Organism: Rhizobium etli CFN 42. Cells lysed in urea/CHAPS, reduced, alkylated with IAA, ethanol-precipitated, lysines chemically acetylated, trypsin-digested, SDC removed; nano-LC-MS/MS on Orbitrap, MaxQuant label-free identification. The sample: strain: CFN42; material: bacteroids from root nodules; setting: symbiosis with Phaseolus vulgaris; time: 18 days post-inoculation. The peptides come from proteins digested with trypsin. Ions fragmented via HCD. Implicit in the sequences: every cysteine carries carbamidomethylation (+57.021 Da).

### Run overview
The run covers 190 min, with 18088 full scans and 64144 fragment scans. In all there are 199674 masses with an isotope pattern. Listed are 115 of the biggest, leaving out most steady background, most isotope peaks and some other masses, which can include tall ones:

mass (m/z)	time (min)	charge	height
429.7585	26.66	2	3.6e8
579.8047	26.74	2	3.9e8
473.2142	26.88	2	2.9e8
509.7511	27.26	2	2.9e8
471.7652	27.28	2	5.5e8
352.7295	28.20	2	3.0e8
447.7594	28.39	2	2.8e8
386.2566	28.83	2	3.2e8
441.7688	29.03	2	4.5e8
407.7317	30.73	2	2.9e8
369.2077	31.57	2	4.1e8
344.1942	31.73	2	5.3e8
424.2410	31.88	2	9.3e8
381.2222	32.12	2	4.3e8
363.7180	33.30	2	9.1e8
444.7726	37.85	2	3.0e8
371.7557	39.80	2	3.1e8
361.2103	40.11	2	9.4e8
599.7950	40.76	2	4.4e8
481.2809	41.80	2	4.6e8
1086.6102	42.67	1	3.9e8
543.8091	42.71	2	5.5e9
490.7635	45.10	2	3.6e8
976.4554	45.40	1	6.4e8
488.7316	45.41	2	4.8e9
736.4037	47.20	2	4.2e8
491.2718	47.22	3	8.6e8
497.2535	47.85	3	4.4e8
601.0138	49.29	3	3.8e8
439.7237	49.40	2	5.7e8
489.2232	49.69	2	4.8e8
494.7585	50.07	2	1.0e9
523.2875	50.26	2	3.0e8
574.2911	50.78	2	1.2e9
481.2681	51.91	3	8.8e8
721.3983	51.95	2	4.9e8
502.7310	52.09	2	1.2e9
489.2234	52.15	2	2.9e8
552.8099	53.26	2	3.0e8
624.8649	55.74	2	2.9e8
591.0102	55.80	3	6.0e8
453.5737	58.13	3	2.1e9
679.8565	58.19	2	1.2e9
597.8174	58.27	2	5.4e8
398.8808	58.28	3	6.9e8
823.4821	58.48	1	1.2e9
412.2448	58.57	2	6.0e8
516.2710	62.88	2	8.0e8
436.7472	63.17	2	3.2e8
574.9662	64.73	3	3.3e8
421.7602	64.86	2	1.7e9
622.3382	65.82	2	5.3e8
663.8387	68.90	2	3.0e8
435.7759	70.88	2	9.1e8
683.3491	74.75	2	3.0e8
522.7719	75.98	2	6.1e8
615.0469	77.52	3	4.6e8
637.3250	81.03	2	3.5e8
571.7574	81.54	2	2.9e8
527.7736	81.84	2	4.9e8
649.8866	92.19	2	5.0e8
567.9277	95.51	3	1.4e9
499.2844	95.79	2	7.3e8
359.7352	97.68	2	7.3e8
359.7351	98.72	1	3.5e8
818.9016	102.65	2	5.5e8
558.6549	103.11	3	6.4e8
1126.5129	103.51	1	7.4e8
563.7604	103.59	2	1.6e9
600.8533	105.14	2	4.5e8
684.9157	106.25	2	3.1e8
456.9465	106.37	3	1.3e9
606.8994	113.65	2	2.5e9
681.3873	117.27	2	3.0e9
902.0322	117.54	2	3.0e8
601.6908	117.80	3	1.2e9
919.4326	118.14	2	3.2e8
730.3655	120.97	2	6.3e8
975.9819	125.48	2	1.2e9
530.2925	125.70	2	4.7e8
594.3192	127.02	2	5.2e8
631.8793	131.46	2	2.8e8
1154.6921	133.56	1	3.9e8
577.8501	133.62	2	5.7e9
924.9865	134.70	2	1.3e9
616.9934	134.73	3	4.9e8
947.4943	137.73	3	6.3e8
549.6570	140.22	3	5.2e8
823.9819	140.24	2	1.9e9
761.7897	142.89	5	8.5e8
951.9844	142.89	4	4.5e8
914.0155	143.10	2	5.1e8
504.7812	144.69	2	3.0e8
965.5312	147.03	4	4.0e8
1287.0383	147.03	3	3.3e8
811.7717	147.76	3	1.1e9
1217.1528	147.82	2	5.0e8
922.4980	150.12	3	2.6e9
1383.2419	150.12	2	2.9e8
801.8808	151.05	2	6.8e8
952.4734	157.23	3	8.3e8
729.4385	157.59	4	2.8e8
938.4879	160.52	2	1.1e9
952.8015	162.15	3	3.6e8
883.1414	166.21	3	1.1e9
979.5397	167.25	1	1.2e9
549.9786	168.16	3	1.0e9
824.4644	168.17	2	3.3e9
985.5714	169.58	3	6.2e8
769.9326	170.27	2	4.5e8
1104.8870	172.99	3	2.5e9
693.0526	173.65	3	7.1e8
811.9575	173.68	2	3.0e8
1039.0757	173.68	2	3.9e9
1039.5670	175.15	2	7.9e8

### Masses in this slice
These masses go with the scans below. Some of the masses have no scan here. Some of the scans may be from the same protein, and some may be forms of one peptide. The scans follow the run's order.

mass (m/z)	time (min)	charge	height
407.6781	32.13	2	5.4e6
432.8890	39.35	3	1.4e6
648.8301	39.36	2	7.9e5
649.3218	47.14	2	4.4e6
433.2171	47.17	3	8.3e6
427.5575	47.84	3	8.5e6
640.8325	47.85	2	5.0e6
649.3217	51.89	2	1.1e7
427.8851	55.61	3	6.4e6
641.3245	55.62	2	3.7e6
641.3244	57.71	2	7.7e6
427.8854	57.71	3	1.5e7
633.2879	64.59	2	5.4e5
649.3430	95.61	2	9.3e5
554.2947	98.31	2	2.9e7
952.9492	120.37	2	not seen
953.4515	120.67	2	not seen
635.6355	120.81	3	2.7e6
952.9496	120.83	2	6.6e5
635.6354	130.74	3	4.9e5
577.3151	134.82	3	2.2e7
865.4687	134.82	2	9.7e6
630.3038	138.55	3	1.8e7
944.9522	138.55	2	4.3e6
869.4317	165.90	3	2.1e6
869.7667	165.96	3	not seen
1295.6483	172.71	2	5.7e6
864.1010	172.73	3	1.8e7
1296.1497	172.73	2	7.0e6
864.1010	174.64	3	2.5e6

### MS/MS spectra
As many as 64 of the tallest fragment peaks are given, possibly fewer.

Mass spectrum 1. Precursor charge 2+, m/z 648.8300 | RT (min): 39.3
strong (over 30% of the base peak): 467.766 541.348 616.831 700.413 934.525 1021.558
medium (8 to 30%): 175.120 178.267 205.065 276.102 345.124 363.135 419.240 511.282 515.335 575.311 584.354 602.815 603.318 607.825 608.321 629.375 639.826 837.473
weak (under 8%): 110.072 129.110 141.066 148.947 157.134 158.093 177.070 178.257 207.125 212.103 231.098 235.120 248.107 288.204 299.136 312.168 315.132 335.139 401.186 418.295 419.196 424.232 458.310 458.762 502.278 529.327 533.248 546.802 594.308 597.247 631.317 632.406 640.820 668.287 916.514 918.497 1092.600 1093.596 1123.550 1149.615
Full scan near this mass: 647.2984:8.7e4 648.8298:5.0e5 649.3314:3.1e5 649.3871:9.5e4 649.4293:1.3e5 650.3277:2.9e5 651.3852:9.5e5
Candidate sequences:
  M[Oxidation]GASPHANGGLLR | very strong
Ion assignments:
110.072 immonium H
141.066 b2-CH4SO
158.093 y1-NH3
175.120 y1
177.070 a2
205.065 b2
207.125 internal-PH-CO
212.103 b3-CH4SO
235.120 internal-PH
248.107 a3
276.102 b3
288.204 y2
299.136 b4-CH4SO
335.139 a4
345.124 b4-H2O
363.135 b4
419.240 y8 2+
458.310 y4
467.766 y9 2+
502.278 y10-H2O 2+
511.282 y10 2+
515.335 y5
533.248 b6-CH4SO
546.802 y11 2+
575.311 y12 2+
597.247 b6
616.831 precursor-CH4SO 2+
629.375 y6
639.826 precursor-H2O 2+
668.287 b7
700.413 y7
837.473 y8
934.525 y9
1021.558 y10
1092.600 y11
1093.596 y11 isotope
1149.615 y12

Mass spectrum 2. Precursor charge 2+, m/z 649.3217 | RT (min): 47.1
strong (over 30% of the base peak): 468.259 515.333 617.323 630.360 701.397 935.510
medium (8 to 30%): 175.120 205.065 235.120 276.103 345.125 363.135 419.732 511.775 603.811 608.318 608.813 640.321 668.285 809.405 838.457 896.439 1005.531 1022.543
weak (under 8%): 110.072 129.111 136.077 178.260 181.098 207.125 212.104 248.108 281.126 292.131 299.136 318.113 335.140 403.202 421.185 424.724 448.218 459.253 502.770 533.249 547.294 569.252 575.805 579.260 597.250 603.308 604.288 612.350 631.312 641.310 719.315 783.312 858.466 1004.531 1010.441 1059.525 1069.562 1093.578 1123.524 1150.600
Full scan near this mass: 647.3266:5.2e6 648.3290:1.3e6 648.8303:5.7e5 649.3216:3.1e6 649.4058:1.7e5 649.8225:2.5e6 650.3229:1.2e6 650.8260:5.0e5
Relative to scan 1, this peptide measures about 0.98 Da heavier. The peaks in common include that scan's b2, b3, b4, b6, b7, y1 and y5. Shifted by that mass, divided by the ion's charge: that scan's y6 to 630.360, y7 to 701.397, y8 to 838.457, y8 2+ to 419.732, y9 to 935.510.
Candidate sequences:
  M[Oxidation]GASPHAN[Deamidated]GGLLR | very strong
Ion assignments:
110.072 immonium H
175.120 y1
205.065 b2
207.125 internal-PH-CO
212.104 b3-CH4SO
235.120 internal-PH
248.108 a3
276.103 b3
299.136 b4-CH4SO
335.140 a4
345.125 b4-H2O
363.135 b4
419.732 y8 2+
421.185 internal-PHAN[Deamidated]
468.259 y9 2+
502.770 y10-H2O 2+
511.775 y10 2+
515.333 y5
533.249 b6-CH4SO
547.294 y11 2+
569.252 a6
575.805 y12 2+
597.250 b6
604.288 b7-CH4SO
617.323 precursor-CH4SO 2+
630.360 y6
640.321 precursor-H2O 2+
668.285 b7
701.397 y7
719.315 b8-CH4SO
783.312 b8
838.457 y8
935.510 y9
1004.531 y10-H2O
1010.441 b11
1022.543 y10
1059.525 b12-CH4SO
1093.578 y11
1123.524 b12
1150.600 y12

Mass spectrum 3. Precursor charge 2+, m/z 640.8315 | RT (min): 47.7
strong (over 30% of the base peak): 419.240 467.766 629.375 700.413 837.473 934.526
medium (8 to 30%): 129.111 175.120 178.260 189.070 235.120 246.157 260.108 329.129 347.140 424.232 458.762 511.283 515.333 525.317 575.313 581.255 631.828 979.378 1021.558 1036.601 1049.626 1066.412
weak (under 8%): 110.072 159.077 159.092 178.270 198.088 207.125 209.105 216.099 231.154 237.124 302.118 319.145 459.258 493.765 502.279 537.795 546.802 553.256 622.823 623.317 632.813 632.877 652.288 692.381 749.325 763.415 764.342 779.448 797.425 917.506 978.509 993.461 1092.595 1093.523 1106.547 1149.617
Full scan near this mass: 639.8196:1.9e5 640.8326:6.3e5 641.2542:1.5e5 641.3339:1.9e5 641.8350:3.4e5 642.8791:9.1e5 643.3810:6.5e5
Relative to scan 1, the neutral mass is about 16.00 Da lighter. The peaks in common include scan 1's y9, y9 2+, y10, y10 2+, y11, y11 2+, y12 and y12 2+. Shifted by that mass: that scan's b2 to 189.070, b3 to 260.108, b4 to 347.140, b6 to 581.255, b7 to 652.288.
Candidate sequences:
  MGASPHANGGLLR | very strong
Ion assignments:
110.072 immonium H
159.077 internal-AS
175.120 y1
189.070 b2
198.088 internal-GAS-H2O
207.125 internal-PH-CO
209.105 internal-HA
216.099 internal-GAS
235.120 internal-PH
260.108 b3
319.145 a4
329.129 b4-H2O
347.140 b4
419.240 y8 2+
459.258 y9-NH3 2+
467.766 y9 2+
502.279 y10-H2O 2+
511.283 y10 2+
515.333 y5
537.795 y11-H2O 2+
546.802 y11 2+
553.256 a6
575.313 y12 2+
581.255 b6
629.375 y6
631.828 precursor-H2O 2+
652.288 b7
700.413 y7
837.473 y8
917.506 y9-NH3
934.526 y9
993.461 b11
1021.558 y10
1092.595 y11
1106.547 b12
1149.617 y12

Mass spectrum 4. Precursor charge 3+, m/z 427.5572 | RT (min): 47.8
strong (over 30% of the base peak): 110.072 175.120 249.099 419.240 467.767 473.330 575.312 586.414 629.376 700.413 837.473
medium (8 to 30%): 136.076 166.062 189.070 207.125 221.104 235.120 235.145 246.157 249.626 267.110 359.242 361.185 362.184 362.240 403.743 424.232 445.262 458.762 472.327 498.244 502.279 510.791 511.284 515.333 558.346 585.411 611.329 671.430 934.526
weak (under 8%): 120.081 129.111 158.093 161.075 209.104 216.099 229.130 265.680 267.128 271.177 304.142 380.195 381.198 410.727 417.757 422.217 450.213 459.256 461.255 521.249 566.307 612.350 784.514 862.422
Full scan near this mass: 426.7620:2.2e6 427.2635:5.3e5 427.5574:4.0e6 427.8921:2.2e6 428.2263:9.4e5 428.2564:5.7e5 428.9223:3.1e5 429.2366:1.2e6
The same neutral mass as scan 3, at another charge and at about the same time. Shared peaks include scan 3's y6, y7, y8, y8 2+, y9, y9 2+, y10 2+ and y12 2+.
Candidate sequences:
  MGASPHANGGLLR | very strong
Ion assignments:
110.072 immonium H
158.093 y1-NH3
161.075 a2
175.120 y1
189.070 b2
207.125 internal-PH-CO
209.104 internal-HA
216.099 internal-GAS
235.120 internal-PH
271.177 y2-NH3
410.727 y8-NH3 2+
419.240 y8 2+
459.256 y9-NH3 2+
467.767 y9 2+
502.279 y10-H2O 2+
511.284 y10 2+
515.333 y5
566.307 y12-H2O 2+
575.312 y12 2+
612.350 y6-NH3
629.376 y6
700.413 y7
837.473 y8
934.526 y9
Apparently also in the isolation window: EHILLAR [z=2] - y2 246.157, b2 267.110, y3 359.242, b3 380.195, y4 472.327, y5 585.411

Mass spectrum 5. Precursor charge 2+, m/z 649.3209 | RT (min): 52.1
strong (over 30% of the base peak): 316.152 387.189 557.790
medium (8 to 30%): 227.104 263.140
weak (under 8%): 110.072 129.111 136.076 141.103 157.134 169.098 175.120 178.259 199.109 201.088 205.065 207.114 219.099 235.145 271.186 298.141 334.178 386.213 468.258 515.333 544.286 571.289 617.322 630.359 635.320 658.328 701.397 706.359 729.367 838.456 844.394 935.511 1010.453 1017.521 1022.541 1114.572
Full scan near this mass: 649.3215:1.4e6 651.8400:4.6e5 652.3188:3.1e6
Same precursor as scan 2, but 5 min later. The peaks in common include that scan's y1, y5, y6, y7, y8, y9, y9 2+ and y10.
Candidate sequences:
  M[Oxidation]GASPHAN[Deamidated]GGLLR | strong
Ion assignments:
110.072 immonium H
175.120 y1
205.065 b2
468.258 y9 2+
515.333 y5
617.322 precursor-CH4SO 2+
630.359 y6
701.397 y7
838.456 y8
935.511 y9
1022.541 y10

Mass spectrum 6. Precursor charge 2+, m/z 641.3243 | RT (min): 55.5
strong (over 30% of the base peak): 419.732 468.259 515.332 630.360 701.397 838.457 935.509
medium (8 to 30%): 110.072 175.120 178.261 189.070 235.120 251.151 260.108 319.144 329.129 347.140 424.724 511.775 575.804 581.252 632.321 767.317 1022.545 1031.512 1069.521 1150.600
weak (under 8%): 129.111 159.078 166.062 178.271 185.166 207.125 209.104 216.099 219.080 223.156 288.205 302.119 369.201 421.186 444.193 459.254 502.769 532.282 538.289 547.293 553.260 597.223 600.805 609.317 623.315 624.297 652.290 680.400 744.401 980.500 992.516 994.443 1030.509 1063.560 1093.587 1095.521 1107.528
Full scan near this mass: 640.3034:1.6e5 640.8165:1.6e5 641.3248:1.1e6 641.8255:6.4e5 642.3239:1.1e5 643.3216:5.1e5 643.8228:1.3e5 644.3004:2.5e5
Compared with scan 4, this peptide measures about 0.98 Da heavier. The peaks in common include scan 4's b2, y1 and y5. Moved by the same mass, divided by the ion's charge: that scan's y6 to 630.360, y7 to 701.397, y8 to 838.457, y8 2+ to 419.732, y9 to 935.509.
Candidate sequences:
  MGASPHAN[Deamidated]GGLLR | very strong
Ion assignments:
110.072 immonium H
159.078 internal-AS
175.120 y1
189.070 b2
207.125 internal-PH-CO
209.104 internal-HA
216.099 internal-GAS
235.120 internal-PH
260.108 b3
288.205 y2
319.144 a4
329.129 b4-H2O
347.140 b4
419.732 y8 2+
421.186 internal-PHAN[Deamidated]
444.193 b5
468.259 y9 2+
502.769 y10-H2O 2+
511.775 y10 2+
515.332 y5
538.289 y11-H2O 2+
547.293 y11 2+
553.260 a6
575.804 y12 2+
581.252 b6
624.297 a7
630.360 y6
632.321 precursor-H2O 2+
652.290 b7
701.397 y7
767.317 b8
838.457 y8
935.509 y9
994.443 b11
1022.545 y10
1093.587 y11
1107.528 b12
1150.600 y12

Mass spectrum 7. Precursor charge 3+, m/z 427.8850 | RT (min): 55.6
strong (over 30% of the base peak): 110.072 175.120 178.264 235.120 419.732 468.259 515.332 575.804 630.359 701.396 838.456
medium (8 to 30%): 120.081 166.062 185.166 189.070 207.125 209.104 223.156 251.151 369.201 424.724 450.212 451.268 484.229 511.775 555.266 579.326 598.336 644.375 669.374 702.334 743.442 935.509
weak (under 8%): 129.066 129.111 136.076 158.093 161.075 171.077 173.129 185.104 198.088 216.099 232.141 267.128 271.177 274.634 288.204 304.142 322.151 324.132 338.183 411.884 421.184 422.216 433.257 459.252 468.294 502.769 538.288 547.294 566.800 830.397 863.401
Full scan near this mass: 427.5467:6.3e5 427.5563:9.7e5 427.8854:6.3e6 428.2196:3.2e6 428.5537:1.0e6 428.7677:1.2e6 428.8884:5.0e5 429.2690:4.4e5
The same neutral mass as scan 6, at another charge and at about the same time. Shared peaks include that scan's y7, y8, y8 2+, y9, y9 2+, y10 2+, y11 2+ and y12 2+.
Candidate sequences:
  MGASPHAN[Deamidated]GGLLR | very strong
Ion assignments:
110.072 immonium H
129.066 internal-GA
158.093 y1-NH3
161.075 a2
175.120 y1
189.070 b2
198.088 internal-GAS-H2O
207.125 internal-PH-CO
209.104 internal-HA
216.099 internal-GAS
235.120 internal-PH
271.177 y2-NH3
288.204 y2
304.142 internal-SPH-H2O
322.151 internal-SPH
324.132 internal-HAN[Deamidated]
419.732 y8 2+
421.184 internal-PHAN[Deamidated]
468.259 y9 2+
502.769 y10-H2O 2+
511.775 y10 2+
515.332 y5
538.288 y11-H2O 2+
547.294 y11 2+
566.800 y12-H2O 2+
575.804 y12 2+
630.359 y6
701.396 y7
838.456 y8
935.509 y9

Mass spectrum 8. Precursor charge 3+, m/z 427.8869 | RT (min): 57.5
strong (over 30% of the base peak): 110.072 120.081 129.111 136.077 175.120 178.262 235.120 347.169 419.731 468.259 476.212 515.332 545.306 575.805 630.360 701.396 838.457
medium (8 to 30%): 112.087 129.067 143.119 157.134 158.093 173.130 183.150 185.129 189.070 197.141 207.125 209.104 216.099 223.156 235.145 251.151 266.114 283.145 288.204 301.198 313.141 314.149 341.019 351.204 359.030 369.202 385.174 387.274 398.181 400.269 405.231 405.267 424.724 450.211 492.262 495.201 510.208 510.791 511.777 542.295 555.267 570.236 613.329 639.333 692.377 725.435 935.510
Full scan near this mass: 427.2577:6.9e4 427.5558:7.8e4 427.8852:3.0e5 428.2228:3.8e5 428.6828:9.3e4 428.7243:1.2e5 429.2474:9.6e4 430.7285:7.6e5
The same neutral mass as scan 6, at another charge, but 2 min later. The peaks in common include that scan's y6, y7, y8, y8 2+, y9, y9 2+, y10 2+ and y12 2+.
Candidate sequences:
  MGASPHAN[Deamidated]GGLLR | very strong
Ion assignments:
110.072 immonium H
112.087 immonium R-NH3
129.067 internal-GA
158.093 y1-NH3
175.120 y1
189.070 b2
207.125 internal-PH-CO
209.104 internal-HA
216.099 internal-GAS
235.120 internal-PH
288.204 y2
351.204 y7 2+
419.731 y8 2+
468.259 y9 2+
511.777 y10 2+
515.332 y5
575.805 y12 2+
613.329 y6-NH3
630.360 y6
701.396 y7
838.457 y8
935.510 y9

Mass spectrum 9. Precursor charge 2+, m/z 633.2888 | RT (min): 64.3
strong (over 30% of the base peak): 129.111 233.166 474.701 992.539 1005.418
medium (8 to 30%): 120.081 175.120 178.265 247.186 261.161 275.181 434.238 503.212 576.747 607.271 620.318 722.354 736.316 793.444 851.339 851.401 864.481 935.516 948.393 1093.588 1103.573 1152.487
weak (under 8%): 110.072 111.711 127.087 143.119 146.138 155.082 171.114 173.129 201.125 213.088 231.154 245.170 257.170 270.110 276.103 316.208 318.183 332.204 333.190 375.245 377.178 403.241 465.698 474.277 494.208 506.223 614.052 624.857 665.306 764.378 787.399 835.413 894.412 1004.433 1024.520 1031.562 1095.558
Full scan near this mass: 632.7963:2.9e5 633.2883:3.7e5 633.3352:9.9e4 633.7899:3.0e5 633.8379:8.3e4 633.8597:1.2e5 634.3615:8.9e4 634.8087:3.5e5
Candidate sequences:
  IFGPDETESN[Deamidated]R | very strong
Ion assignments:
120.081 immonium F
127.087 internal-GP-CO
155.082 internal-GP
175.120 y1
213.088 internal-PD
233.166 a2
261.161 b2
270.110 internal-GPD
318.183 b3
377.178 y3
465.698 y8-H2O 2+
474.701 y8 2+
494.208 y9-H2O 2+
503.212 y9 2+
506.223 y4
576.747 y10 2+
607.271 y5
736.316 y6
851.339 y7
948.393 y8
1005.418 y9
1152.487 y10

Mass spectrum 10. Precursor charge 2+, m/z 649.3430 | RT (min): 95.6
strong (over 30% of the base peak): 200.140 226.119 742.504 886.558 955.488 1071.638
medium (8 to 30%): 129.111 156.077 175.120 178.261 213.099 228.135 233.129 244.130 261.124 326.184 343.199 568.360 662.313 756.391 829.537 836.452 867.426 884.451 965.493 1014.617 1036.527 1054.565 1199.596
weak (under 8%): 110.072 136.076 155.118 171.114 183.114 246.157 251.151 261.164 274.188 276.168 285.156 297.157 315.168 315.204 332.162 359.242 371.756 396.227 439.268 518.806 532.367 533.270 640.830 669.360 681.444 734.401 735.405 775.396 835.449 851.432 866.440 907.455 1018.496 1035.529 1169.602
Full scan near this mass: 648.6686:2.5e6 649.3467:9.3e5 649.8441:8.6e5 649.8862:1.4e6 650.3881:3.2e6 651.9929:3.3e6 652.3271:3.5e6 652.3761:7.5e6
Candidate sequences:
  GSVVAQSTEILGH | very strong
Ion assignments:
110.072 immonium H
156.077 y1
213.099 y2
226.119 b3-H2O
244.130 b3
315.204 a4
326.184 y3
343.199 b4
396.227 b5-H2O
439.268 y4
640.830 precursor-NH3 2+
669.360 y6
756.391 y7
866.440 y8-H2O
867.426 y8-NH3
884.451 y8
955.488 y9
1054.565 y10

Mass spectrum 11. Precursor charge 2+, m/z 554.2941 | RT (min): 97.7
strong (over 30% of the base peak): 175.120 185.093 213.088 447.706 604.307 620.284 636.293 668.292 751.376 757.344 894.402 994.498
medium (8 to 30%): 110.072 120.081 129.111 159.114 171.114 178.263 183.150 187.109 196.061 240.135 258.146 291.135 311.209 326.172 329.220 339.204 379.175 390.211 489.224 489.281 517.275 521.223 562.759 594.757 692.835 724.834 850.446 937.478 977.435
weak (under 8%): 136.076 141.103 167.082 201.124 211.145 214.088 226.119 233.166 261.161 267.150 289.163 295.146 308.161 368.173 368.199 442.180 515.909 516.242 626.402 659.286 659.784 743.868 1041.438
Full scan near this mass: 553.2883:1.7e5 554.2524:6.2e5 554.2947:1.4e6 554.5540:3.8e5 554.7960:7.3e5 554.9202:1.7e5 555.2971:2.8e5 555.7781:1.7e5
Candidate sequences:
  LGSVFDVTNR | very strong
Ion assignments:
120.081 immonium F
171.114 b2
175.120 y1
240.135 b3-H2O
258.146 b3
289.163 y2
339.204 b4-H2O
390.211 y3
489.281 y4
604.307 y5
751.376 y6
850.446 y7
937.478 y8
994.498 y9

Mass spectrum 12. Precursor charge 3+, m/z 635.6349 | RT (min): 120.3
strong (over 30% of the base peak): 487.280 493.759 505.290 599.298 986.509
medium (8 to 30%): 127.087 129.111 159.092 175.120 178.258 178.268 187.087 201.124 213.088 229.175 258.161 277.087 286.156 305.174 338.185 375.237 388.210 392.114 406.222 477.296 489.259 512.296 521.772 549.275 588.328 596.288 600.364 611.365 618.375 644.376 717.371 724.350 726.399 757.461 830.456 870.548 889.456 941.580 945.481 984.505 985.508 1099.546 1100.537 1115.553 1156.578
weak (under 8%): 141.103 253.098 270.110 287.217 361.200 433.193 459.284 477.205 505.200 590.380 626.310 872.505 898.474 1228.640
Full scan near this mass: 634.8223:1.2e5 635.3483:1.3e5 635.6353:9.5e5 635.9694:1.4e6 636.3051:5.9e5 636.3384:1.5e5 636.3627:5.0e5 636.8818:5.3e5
Candidate sequences:
  VWM[Oxidation]EDIEPYDVHLSR | very strong
Ion assignments:
159.092 immonium W
175.120 y1
258.161 a2
286.156 b2
338.185 internal-HLS
375.237 y3
392.114 internal-M[Oxidation]ED
433.193 b3
493.759 y8 2+
505.200 internal-M[Oxidation]EDI
512.296 y4
549.275 y9-H2O 2+
611.365 y5
726.399 y6
889.456 y7
986.509 y8
1115.553 y9
1228.640 y10

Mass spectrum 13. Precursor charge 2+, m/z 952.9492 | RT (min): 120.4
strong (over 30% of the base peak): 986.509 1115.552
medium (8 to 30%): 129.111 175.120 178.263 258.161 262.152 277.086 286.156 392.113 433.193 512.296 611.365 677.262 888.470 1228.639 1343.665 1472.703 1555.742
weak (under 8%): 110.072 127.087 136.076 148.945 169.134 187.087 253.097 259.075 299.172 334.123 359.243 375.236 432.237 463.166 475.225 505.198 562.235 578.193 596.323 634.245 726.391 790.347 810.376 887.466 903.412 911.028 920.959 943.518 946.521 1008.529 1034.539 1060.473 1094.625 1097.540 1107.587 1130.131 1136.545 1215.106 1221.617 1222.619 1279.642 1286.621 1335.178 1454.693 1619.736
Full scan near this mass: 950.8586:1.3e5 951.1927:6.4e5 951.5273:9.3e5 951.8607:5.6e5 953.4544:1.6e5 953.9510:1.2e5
The same neutral mass as scan 12, at another charge and at about the same time. The peaks in common include that scan's y1, y3, y4, y5, y6, y8, y9 and y10.
Candidate sequences:
  VWM[Oxidation]EDIEPYDVHLSR | very strong
Ion assignments:
110.072 immonium H
136.076 immonium Y
175.120 y1
258.161 a2
259.075 internal-M[Oxidation]E-H2O
262.152 y2
277.086 internal-M[Oxidation]E
286.156 b2
334.123 internal-WM[Oxidation]
375.236 y3
392.113 internal-M[Oxidation]ED
433.193 b3
463.166 internal-WM[Oxidation]E
505.198 internal-M[Oxidation]EDI
512.296 y4
562.235 b4
578.193 internal-WM[Oxidation]ED
611.365 y5
677.262 b5
726.391 y6
790.347 b6
810.376 y13 2+
903.412 y14 2+
986.509 y8
1097.540 y9-H2O
1115.552 y9
1228.639 y10
1343.665 y11
1454.693 y12-H2O
1472.703 y12
1555.742 y13-CH4SO
1619.736 y13

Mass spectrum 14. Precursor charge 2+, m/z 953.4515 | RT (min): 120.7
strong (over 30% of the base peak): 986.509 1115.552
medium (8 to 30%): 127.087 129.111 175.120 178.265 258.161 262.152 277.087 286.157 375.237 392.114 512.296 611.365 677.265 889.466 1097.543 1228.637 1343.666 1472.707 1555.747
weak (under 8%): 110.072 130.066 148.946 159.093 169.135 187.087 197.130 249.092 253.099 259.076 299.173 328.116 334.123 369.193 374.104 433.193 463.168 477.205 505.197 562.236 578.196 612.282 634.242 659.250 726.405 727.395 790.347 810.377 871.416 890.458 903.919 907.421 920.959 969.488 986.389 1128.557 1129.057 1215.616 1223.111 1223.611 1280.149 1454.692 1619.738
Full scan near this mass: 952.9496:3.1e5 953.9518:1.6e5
Candidate sequences:
  VWM[Oxidation]EDIEPYDVHLSR via the M+1 peak | very strong
Ion assignments:
110.072 immonium H
159.093 immonium W
175.120 y1
249.092 internal-M[Oxidation]E-CO
258.161 a2
259.076 internal-M[Oxidation]E-H2O
262.152 y2
277.087 internal-M[Oxidation]E
286.157 b2
334.123 internal-WM[Oxidation]
369.193 b3-CH4SO
374.104 internal-M[Oxidation]ED-H2O
375.237 y3
392.114 internal-M[Oxidation]ED
433.193 b3
463.168 internal-WM[Oxidation]E
505.197 internal-M[Oxidation]EDI
512.296 y4
562.236 b4
578.196 internal-WM[Oxidation]ED
611.365 y5
612.282 internal-PYDVH
659.250 b5-H2O
677.265 b5
790.347 b6
810.377 y13 2+
969.488 y8-NH3
986.509 y8
1097.543 y9-H2O
1115.552 y9
1228.637 y10
1343.666 y11
1454.692 y12-H2O
1472.707 y12
1555.747 y13-CH4SO
1619.738 y13

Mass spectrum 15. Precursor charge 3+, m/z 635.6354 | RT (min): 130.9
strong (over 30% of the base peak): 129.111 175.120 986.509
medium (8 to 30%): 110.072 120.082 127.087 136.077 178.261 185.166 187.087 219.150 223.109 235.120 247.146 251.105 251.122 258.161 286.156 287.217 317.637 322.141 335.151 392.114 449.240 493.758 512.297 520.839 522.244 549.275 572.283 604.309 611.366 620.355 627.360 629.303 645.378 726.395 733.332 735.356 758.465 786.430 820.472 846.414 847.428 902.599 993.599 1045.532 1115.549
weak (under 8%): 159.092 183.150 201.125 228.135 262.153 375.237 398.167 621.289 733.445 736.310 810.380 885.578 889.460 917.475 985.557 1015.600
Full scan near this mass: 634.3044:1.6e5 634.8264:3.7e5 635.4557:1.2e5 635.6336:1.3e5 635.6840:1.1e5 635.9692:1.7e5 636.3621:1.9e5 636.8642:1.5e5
Same neutral mass as scan 13, in a different charge state, but 11 min later. Recurring here: scan 13's y2, y3, y4, y5, y6, y8, y9 and y13 2+.
Candidate sequences:
  VWM[Oxidation]EDIEPYDVHLSR | very strong
Ion assignments:
110.072 immonium H
136.077 immonium Y
159.092 immonium W
175.120 y1
258.161 a2
262.153 y2
286.156 b2
375.237 y3
392.114 internal-M[Oxidation]ED
493.758 y8 2+
512.297 y4
549.275 y9-H2O 2+
611.366 y5
726.395 y6
810.380 y13 2+
889.460 y7
986.509 y8
1115.549 y9

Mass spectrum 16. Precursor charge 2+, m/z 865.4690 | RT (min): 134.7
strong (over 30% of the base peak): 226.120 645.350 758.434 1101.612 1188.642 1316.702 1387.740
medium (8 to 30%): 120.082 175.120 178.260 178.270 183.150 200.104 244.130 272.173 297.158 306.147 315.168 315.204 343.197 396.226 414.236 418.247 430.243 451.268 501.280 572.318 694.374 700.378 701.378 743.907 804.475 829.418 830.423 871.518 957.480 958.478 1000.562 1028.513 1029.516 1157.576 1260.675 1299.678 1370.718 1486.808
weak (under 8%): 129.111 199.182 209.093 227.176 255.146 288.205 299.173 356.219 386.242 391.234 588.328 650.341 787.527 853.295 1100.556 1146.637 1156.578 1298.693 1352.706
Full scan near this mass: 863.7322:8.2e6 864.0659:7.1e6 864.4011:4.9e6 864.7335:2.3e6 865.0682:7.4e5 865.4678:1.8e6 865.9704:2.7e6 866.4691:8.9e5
Against scan 10, this peptide measures about 432.25 Da heavier. Recurring here: scan 10's b3 and b4. Shifted by that mass: that scan's y1 to 588.328 (y4 here), y2 to 645.350 (y5 here), y3 to 758.434 (y6 here), y4 to 871.518 (y7 here), y6 to 1101.612 (y9 here).
Candidate sequences:
  GSVVAQSTEILGHYLR | very strong
Ion assignments:
175.120 y1
199.182 internal-IL-CO
200.104 internal-AQ
226.120 b3-H2O
227.176 internal-IL
244.130 b3
288.205 y2
299.173 internal-VAQ
315.204 a4
343.197 b4
356.219 internal-EIL
386.242 a5
396.226 b5-H2O
414.236 b5
451.268 y3
588.328 y4
645.350 y5
650.341 y11-NH3 2+
694.374 y12 2+
743.907 y13 2+
758.434 y6
871.518 y7
1000.562 y8
1101.612 y9
1188.642 y10
1298.693 y11-H2O
1299.678 y11-NH3
1316.702 y11
1370.718 y12-NH3
1387.740 y12
1486.808 y13

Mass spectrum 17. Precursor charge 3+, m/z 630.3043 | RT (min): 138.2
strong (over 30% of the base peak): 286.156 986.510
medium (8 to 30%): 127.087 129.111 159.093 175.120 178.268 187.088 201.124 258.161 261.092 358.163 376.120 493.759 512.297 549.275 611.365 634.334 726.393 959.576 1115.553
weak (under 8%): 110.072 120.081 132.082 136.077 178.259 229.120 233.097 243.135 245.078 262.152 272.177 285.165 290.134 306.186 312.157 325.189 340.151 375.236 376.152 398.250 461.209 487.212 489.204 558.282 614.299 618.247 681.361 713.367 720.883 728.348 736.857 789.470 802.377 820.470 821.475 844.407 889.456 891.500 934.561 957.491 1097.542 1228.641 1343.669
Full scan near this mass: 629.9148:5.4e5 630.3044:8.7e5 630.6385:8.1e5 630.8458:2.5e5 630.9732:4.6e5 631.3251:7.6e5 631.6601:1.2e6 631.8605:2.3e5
Compared with scan 12, the neutral mass is about 15.99 Da lighter. The peaks in common include scan 12's y4, y5, y6, y7, y8, y8 2+, y9 and y10.
Candidate sequences:
  VWMEDIEPYDVHLSR | very strong
Ion assignments:
110.072 immonium H
136.077 immonium Y
159.093 immonium W
175.120 y1
201.124 internal-LS
229.120 internal-DI
233.097 internal-ME-CO
243.135 internal-IE
245.078 internal-ED
258.161 a2
261.092 internal-ME
262.152 y2
286.156 b2
306.186 y5 2+
340.151 internal-EDI-H2O
358.163 internal-EDI
375.236 y3
376.120 internal-MED
376.152 internal-PYD
489.204 internal-MEDI
493.759 y8 2+
512.297 y4
549.275 y9-H2O 2+
558.282 y9 2+
611.365 y5
726.393 y6
728.348 y12-NH3 2+
736.857 y12 2+
802.377 y13 2+
889.456 y7
986.510 y8
1097.542 y9-H2O
1115.553 y9
1228.641 y10
1343.669 y11

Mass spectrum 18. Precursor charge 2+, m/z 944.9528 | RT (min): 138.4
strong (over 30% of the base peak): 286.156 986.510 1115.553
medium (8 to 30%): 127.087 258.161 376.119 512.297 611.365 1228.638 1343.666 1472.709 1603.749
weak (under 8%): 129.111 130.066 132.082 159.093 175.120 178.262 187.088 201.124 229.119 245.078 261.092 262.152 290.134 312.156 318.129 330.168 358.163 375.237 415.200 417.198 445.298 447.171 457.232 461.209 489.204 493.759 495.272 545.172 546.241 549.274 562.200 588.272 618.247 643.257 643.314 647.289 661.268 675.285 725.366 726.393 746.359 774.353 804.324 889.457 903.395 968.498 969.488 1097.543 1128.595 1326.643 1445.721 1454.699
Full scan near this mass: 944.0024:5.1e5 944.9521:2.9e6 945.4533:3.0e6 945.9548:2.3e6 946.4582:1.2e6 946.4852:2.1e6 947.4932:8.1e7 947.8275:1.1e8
The same neutral mass as scan 17, at another charge and at about the same time. Shared peaks include that scan's y5, y6, y7, y8, y8 2+, y9, y10 and y11.
Candidate sequences:
  VWMEDIEPYDVHLSR | very strong
Ion assignments:
159.093 immonium W
175.120 y1
201.124 internal-LS
229.119 internal-DI
245.078 internal-ED
258.161 a2
261.092 internal-ME
262.152 y2
286.156 b2
290.134 internal-WM-CO
318.129 internal-WM
358.163 internal-EDI
375.237 y3
376.119 internal-MED
417.198 b3
447.171 internal-WME
489.204 internal-MEDI
493.759 y8 2+
495.272 y4-NH3
512.297 y4
546.241 b4
549.274 y9-H2O 2+
562.200 internal-WMED
611.365 y5
643.257 b5-H2O
661.268 b5
725.366 internal-PYDVHL
726.393 y6
746.359 a6
774.353 b6
889.457 y7
903.395 b7
968.498 y8-H2O
969.488 y8-NH3
986.510 y8
1097.543 y9-H2O
1115.553 y9
1228.638 y10
1326.643 y11-NH3
1343.666 y11
1454.699 y12-H2O
1472.709 y12
1603.749 y13

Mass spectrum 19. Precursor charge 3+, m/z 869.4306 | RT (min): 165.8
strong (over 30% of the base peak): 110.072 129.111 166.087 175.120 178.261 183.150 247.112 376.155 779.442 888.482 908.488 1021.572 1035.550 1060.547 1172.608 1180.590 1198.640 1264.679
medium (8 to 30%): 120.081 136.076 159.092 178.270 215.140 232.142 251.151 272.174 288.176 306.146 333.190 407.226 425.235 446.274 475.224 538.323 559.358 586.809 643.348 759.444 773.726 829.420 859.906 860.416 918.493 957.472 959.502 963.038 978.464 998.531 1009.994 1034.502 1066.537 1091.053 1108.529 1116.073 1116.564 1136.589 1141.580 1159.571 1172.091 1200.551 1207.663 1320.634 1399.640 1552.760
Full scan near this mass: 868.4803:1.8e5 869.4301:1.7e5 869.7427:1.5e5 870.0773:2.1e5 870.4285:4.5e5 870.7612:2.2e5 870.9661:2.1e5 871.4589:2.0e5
Candidate sequences:
  VM[Oxidation]EVLSEHLCQGWLEGYLLTGR | very strong
Ion assignments:
110.072 immonium H
136.076 immonium Y
159.092 immonium W
175.120 y1
215.140 internal-LT
232.142 y2
247.112 b2
251.151 internal-HL
333.190 y3
376.155 b3
446.274 y4
475.224 b4
559.358 y5
779.442 y7
908.488 y8
957.472 y16-H2O 2+
1009.994 y17 2+
1021.572 y9
1066.537 y18 2+
1116.073 y19 2+
1172.091 y20-NH3 2+
1180.590 y20 2+
1207.663 y10
1264.679 y11
1399.640 b12
1552.760 y13

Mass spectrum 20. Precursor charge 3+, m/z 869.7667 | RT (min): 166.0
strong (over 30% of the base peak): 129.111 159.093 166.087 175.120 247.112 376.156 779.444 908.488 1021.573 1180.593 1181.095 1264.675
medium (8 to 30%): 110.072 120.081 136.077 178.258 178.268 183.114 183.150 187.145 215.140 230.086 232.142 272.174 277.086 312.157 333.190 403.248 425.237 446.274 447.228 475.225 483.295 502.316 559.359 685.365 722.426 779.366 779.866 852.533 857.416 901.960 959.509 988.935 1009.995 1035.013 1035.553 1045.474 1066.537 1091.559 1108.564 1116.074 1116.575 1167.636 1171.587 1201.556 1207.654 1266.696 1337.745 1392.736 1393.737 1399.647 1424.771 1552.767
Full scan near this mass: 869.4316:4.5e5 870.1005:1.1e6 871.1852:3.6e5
Candidate sequences:
  VM[Oxidation]EVLSEHLCQGWLEGYLLTGR via the M+1 peak | very strong
Ion assignments:
110.072 immonium H
136.077 immonium Y
159.093 immonium W
175.120 y1
183.114 b2-CH4SO
187.145 internal-LT-CO
215.140 internal-LT
232.142 y2
247.112 b2
277.086 internal-M[Oxidation]E
312.157 b3-CH4SO
333.190 y3
376.156 b3
446.274 y4
447.228 a4
475.225 b4
559.359 y5
722.426 y6
779.444 y7
901.960 y15 2+
908.488 y8
1009.995 y17 2+
1021.573 y9
1066.537 y18 2+
1116.074 y19 2+
1116.575 y19 2+ isotope
1171.587 y20-H2O 2+
1180.593 y20 2+
1181.095 y20 2+ isotope
1207.654 y10
1264.675 y11
1392.736 y12
1393.737 y12 isotope
1399.647 b12
1552.767 y13

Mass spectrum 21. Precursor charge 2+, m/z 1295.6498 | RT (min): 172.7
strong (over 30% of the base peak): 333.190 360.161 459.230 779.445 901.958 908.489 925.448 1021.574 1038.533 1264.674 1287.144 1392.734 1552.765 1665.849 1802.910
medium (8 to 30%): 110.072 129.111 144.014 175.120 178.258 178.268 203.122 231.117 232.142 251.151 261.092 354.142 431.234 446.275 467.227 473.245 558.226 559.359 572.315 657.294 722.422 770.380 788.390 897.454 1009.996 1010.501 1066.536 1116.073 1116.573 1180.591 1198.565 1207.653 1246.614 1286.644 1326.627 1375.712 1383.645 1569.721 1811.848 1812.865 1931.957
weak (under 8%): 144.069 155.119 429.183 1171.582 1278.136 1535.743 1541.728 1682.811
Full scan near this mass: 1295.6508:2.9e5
Relative to scan 19, the neutral mass is about 15.98 Da lighter. The peaks in common include scan 19's y9, y10, y11, y13, y17 2+, y18 2+, y19 2+ and y20 2+. Moved by the same mass: scan 19's b3 to 360.161, b4 to 459.230, b12 to 1383.645.
Candidate sequences:
  VMEVLSEHLCQGWLEGYLLTGR | very strong
Ion assignments:
110.072 immonium H
175.120 y1
203.122 a2
231.117 b2
232.142 y2
251.151 internal-HL
261.092 internal-ME
333.190 y3
354.142 internal-SEH
360.161 b3
431.234 a4
446.275 y4
459.230 b4
467.227 internal-LSEH
473.245 internal-MEVL
559.359 y5
572.315 b5
722.422 y6
770.380 b7-H2O
779.445 y7
788.390 b7
897.454 a8
901.958 y15 2+
908.489 y8
925.448 b8
1009.996 y17 2+
1010.501 y17 2+ isotope
1021.574 y9
1038.533 b9
1066.536 y18 2+
1116.073 y19 2+
1116.573 y19 2+ isotope
1180.591 y20 2+
1198.565 b10
1207.653 y10
1264.674 y11
1286.644 precursor-H2O 2+
1287.144 precursor-NH3 2+
1326.627 b11
1375.712 y12-NH3
1383.645 b12
1392.734 y12
1535.743 y13-NH3
1541.728 a13
1552.765 y13
1569.721 b13
1665.849 y14
1682.811 b14
1802.910 y15
1811.848 b15
1812.865 b15 isotope
1931.957 y16

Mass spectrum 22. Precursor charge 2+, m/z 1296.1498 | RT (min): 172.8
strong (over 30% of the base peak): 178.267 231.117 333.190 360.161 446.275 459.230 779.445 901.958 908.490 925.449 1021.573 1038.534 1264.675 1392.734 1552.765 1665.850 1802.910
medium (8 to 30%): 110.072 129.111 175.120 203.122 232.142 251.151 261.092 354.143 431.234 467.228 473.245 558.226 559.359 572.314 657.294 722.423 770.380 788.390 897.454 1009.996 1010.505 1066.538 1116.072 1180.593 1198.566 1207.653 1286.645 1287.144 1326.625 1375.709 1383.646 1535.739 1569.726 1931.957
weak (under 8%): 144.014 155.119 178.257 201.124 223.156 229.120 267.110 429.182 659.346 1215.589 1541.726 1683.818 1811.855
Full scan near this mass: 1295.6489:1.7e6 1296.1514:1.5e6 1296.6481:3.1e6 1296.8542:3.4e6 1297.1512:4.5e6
Candidate sequences:
  VMEVLSEHLCQGWLEGYLLTGR via the M+1 peak | very strong
Ion assignments:
110.072 immonium H
175.120 y1
201.124 internal-LS
203.122 a2
223.156 internal-HL-CO
229.120 internal-EV
231.117 b2
232.142 y2
251.151 internal-HL
261.092 internal-ME
267.110 internal-EH
333.190 y3
354.143 internal-SEH
360.161 b3
431.234 a4
446.275 y4
459.230 b4
467.228 internal-LSEH
473.245 internal-MEVL
559.359 y5
572.314 b5
659.346 b6
722.423 y6
770.380 b7-H2O
779.445 y7
788.390 b7
897.454 a8
901.958 y15 2+
908.490 y8
925.449 b8
1009.996 y17 2+
1010.505 y17 2+ isotope
1021.573 y9
1038.534 b9
1066.538 y18 2+
1116.072 y19 2+
1180.593 y20 2+
1198.566 b10
1207.653 y10
1264.675 y11
1286.645 precursor-H2O 2+
1287.144 precursor-NH3 2+
1326.625 b11
1375.709 y12-NH3
1383.646 b12
1392.734 y12
1535.739 y13-NH3
1541.726 a13
1552.765 y13
1569.726 b13
1665.850 y14
1802.910 y15
1811.855 b15
1931.957 y16

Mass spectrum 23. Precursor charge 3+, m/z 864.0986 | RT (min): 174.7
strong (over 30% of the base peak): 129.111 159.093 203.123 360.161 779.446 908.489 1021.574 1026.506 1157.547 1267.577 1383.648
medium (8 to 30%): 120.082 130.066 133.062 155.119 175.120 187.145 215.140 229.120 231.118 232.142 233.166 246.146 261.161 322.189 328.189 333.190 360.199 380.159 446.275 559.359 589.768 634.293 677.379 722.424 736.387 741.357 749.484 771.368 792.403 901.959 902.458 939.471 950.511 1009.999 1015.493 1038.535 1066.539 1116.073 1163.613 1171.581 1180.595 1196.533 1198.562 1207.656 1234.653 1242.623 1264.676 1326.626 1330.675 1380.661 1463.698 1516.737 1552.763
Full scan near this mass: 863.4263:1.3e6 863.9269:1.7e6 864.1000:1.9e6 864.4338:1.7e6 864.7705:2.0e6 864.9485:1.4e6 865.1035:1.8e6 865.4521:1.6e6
Same neutral mass as scan 21, in a different charge state, but 2 min later. Shared peaks include that scan's y10, y11, y13, y15 2+, y17 2+, y18 2+, y19 2+ and y20 2+.
Candidate sequences:
  VMEVLSEHLCQGWLEGYLLTGR | very strong
Ion assignments:
159.093 immonium W
175.120 y1
187.145 internal-LT-CO
203.123 a2
215.140 internal-LT
229.120 internal-EV
231.118 b2
232.142 y2
333.190 y3
360.161 b3
446.275 y4
559.359 y5
722.424 y6
779.446 y7
901.959 y15 2+
902.458 y15 2+ isotope
908.489 y8
1009.999 y17 2+
1021.574 y9
1038.535 b9
1066.539 y18 2+
1116.073 y19 2+
1171.581 b20-NH3 2+
1180.595 y20 2+
1198.562 b10
1207.656 y10
1264.676 y11
1326.626 b11
1383.648 b12
1552.763 y13

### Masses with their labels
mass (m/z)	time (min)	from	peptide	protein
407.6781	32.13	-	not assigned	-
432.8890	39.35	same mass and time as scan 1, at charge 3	M[Oxidation]GASPHANGGLLR	Probable phosphoketolase (Q2K4N7)
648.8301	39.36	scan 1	M[Oxidation]GASPHANGGLLR	Probable phosphoketolase (Q2K4N7)
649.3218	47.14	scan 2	M[Oxidation]GASPHAN[Deamidated]GGLLR	Probable phosphoketolase (Q2K4N7)
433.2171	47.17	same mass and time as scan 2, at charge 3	M[Oxidation]GASPHAN[Deamidated]GGLLR	Probable phosphoketolase (Q2K4N7)
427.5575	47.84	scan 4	MGASPHANGGLLR	Probable phosphoketolase (Q2K4N7)
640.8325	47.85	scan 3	MGASPHANGGLLR	Probable phosphoketolase (Q2K4N7)
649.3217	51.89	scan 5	M[Oxidation]GASPHAN[Deamidated]GGLLR	Probable phosphoketolase (Q2K4N7)
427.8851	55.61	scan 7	MGASPHAN[Deamidated]GGLLR	Probable phosphoketolase (Q2K4N7)
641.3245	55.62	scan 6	MGASPHAN[Deamidated]GGLLR	Probable phosphoketolase (Q2K4N7)
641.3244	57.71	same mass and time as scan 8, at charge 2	MGASPHAN[Deamidated]GGLLR	Probable phosphoketolase (Q2K4N7)
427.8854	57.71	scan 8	MGASPHAN[Deamidated]GGLLR	Probable phosphoketolase (Q2K4N7)
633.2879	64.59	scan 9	IFGPDETESN[Deamidated]R	Probable phosphoketolase (Q2K4N7)
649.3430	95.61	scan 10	GSVVAQSTEILGH	Probable phosphoketolase (Q2K4N7)
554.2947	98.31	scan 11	LGSVFDVTNR	Probable phosphoketolase (Q2K4N7)
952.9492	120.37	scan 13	VWM[Oxidation]EDIEPYDVHLSR	Probable phosphoketolase (Q2K4N7)
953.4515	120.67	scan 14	VWM[Oxidation]EDIEPYDVHLSR via the M+1 peak	Probable phosphoketolase (Q2K4N7)
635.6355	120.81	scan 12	VWM[Oxidation]EDIEPYDVHLSR	Probable phosphoketolase (Q2K4N7)
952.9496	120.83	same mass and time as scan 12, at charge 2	VWM[Oxidation]EDIEPYDVHLSR	Probable phosphoketolase (Q2K4N7)
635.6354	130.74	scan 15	VWM[Oxidation]EDIEPYDVHLSR	Probable phosphoketolase (Q2K4N7)
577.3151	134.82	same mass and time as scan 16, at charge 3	GSVVAQSTEILGHYLR	Probable phosphoketolase (Q2K4N7)
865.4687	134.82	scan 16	GSVVAQSTEILGHYLR	Probable phosphoketolase (Q2K4N7)
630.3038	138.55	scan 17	VWMEDIEPYDVHLSR	Probable phosphoketolase (Q2K4N7)
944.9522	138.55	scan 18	VWMEDIEPYDVHLSR	Probable phosphoketolase (Q2K4N7)
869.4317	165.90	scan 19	VM[Oxidation]EVLSEHLCQGWLEGYLLTGR	Probable phosphoketolase (Q2K4N7)
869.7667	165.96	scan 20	VM[Oxidation]EVLSEHLCQGWLEGYLLTGR via the M+1 peak	Probable phosphoketolase (Q2K4N7)
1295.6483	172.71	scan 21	VMEVLSEHLCQGWLEGYLLTGR	Probable phosphoketolase (Q2K4N7)
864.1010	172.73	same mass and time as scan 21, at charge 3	VMEVLSEHLCQGWLEGYLLTGR	Probable phosphoketolase (Q2K4N7)
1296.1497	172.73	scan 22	VMEVLSEHLCQGWLEGYLLTGR via the M+1 peak	Probable phosphoketolase (Q2K4N7)
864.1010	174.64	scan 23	VMEVLSEHLCQGWLEGYLLTGR	Probable phosphoketolase (Q2K4N7)

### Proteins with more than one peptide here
- Scans 1, 2, 3, 4, 5, 6, 7, 8, 9, 10, 11, 12, 13, 14, 15, 16, 17, 18, 19, 20, 21, 22 and 23: 7 peptides of Probable phosphoketolase (RHE_CH03442, Q2K4N7). These scans cover residues 363-375, 394-409, 423-458 and 462-483 of its 795 residues.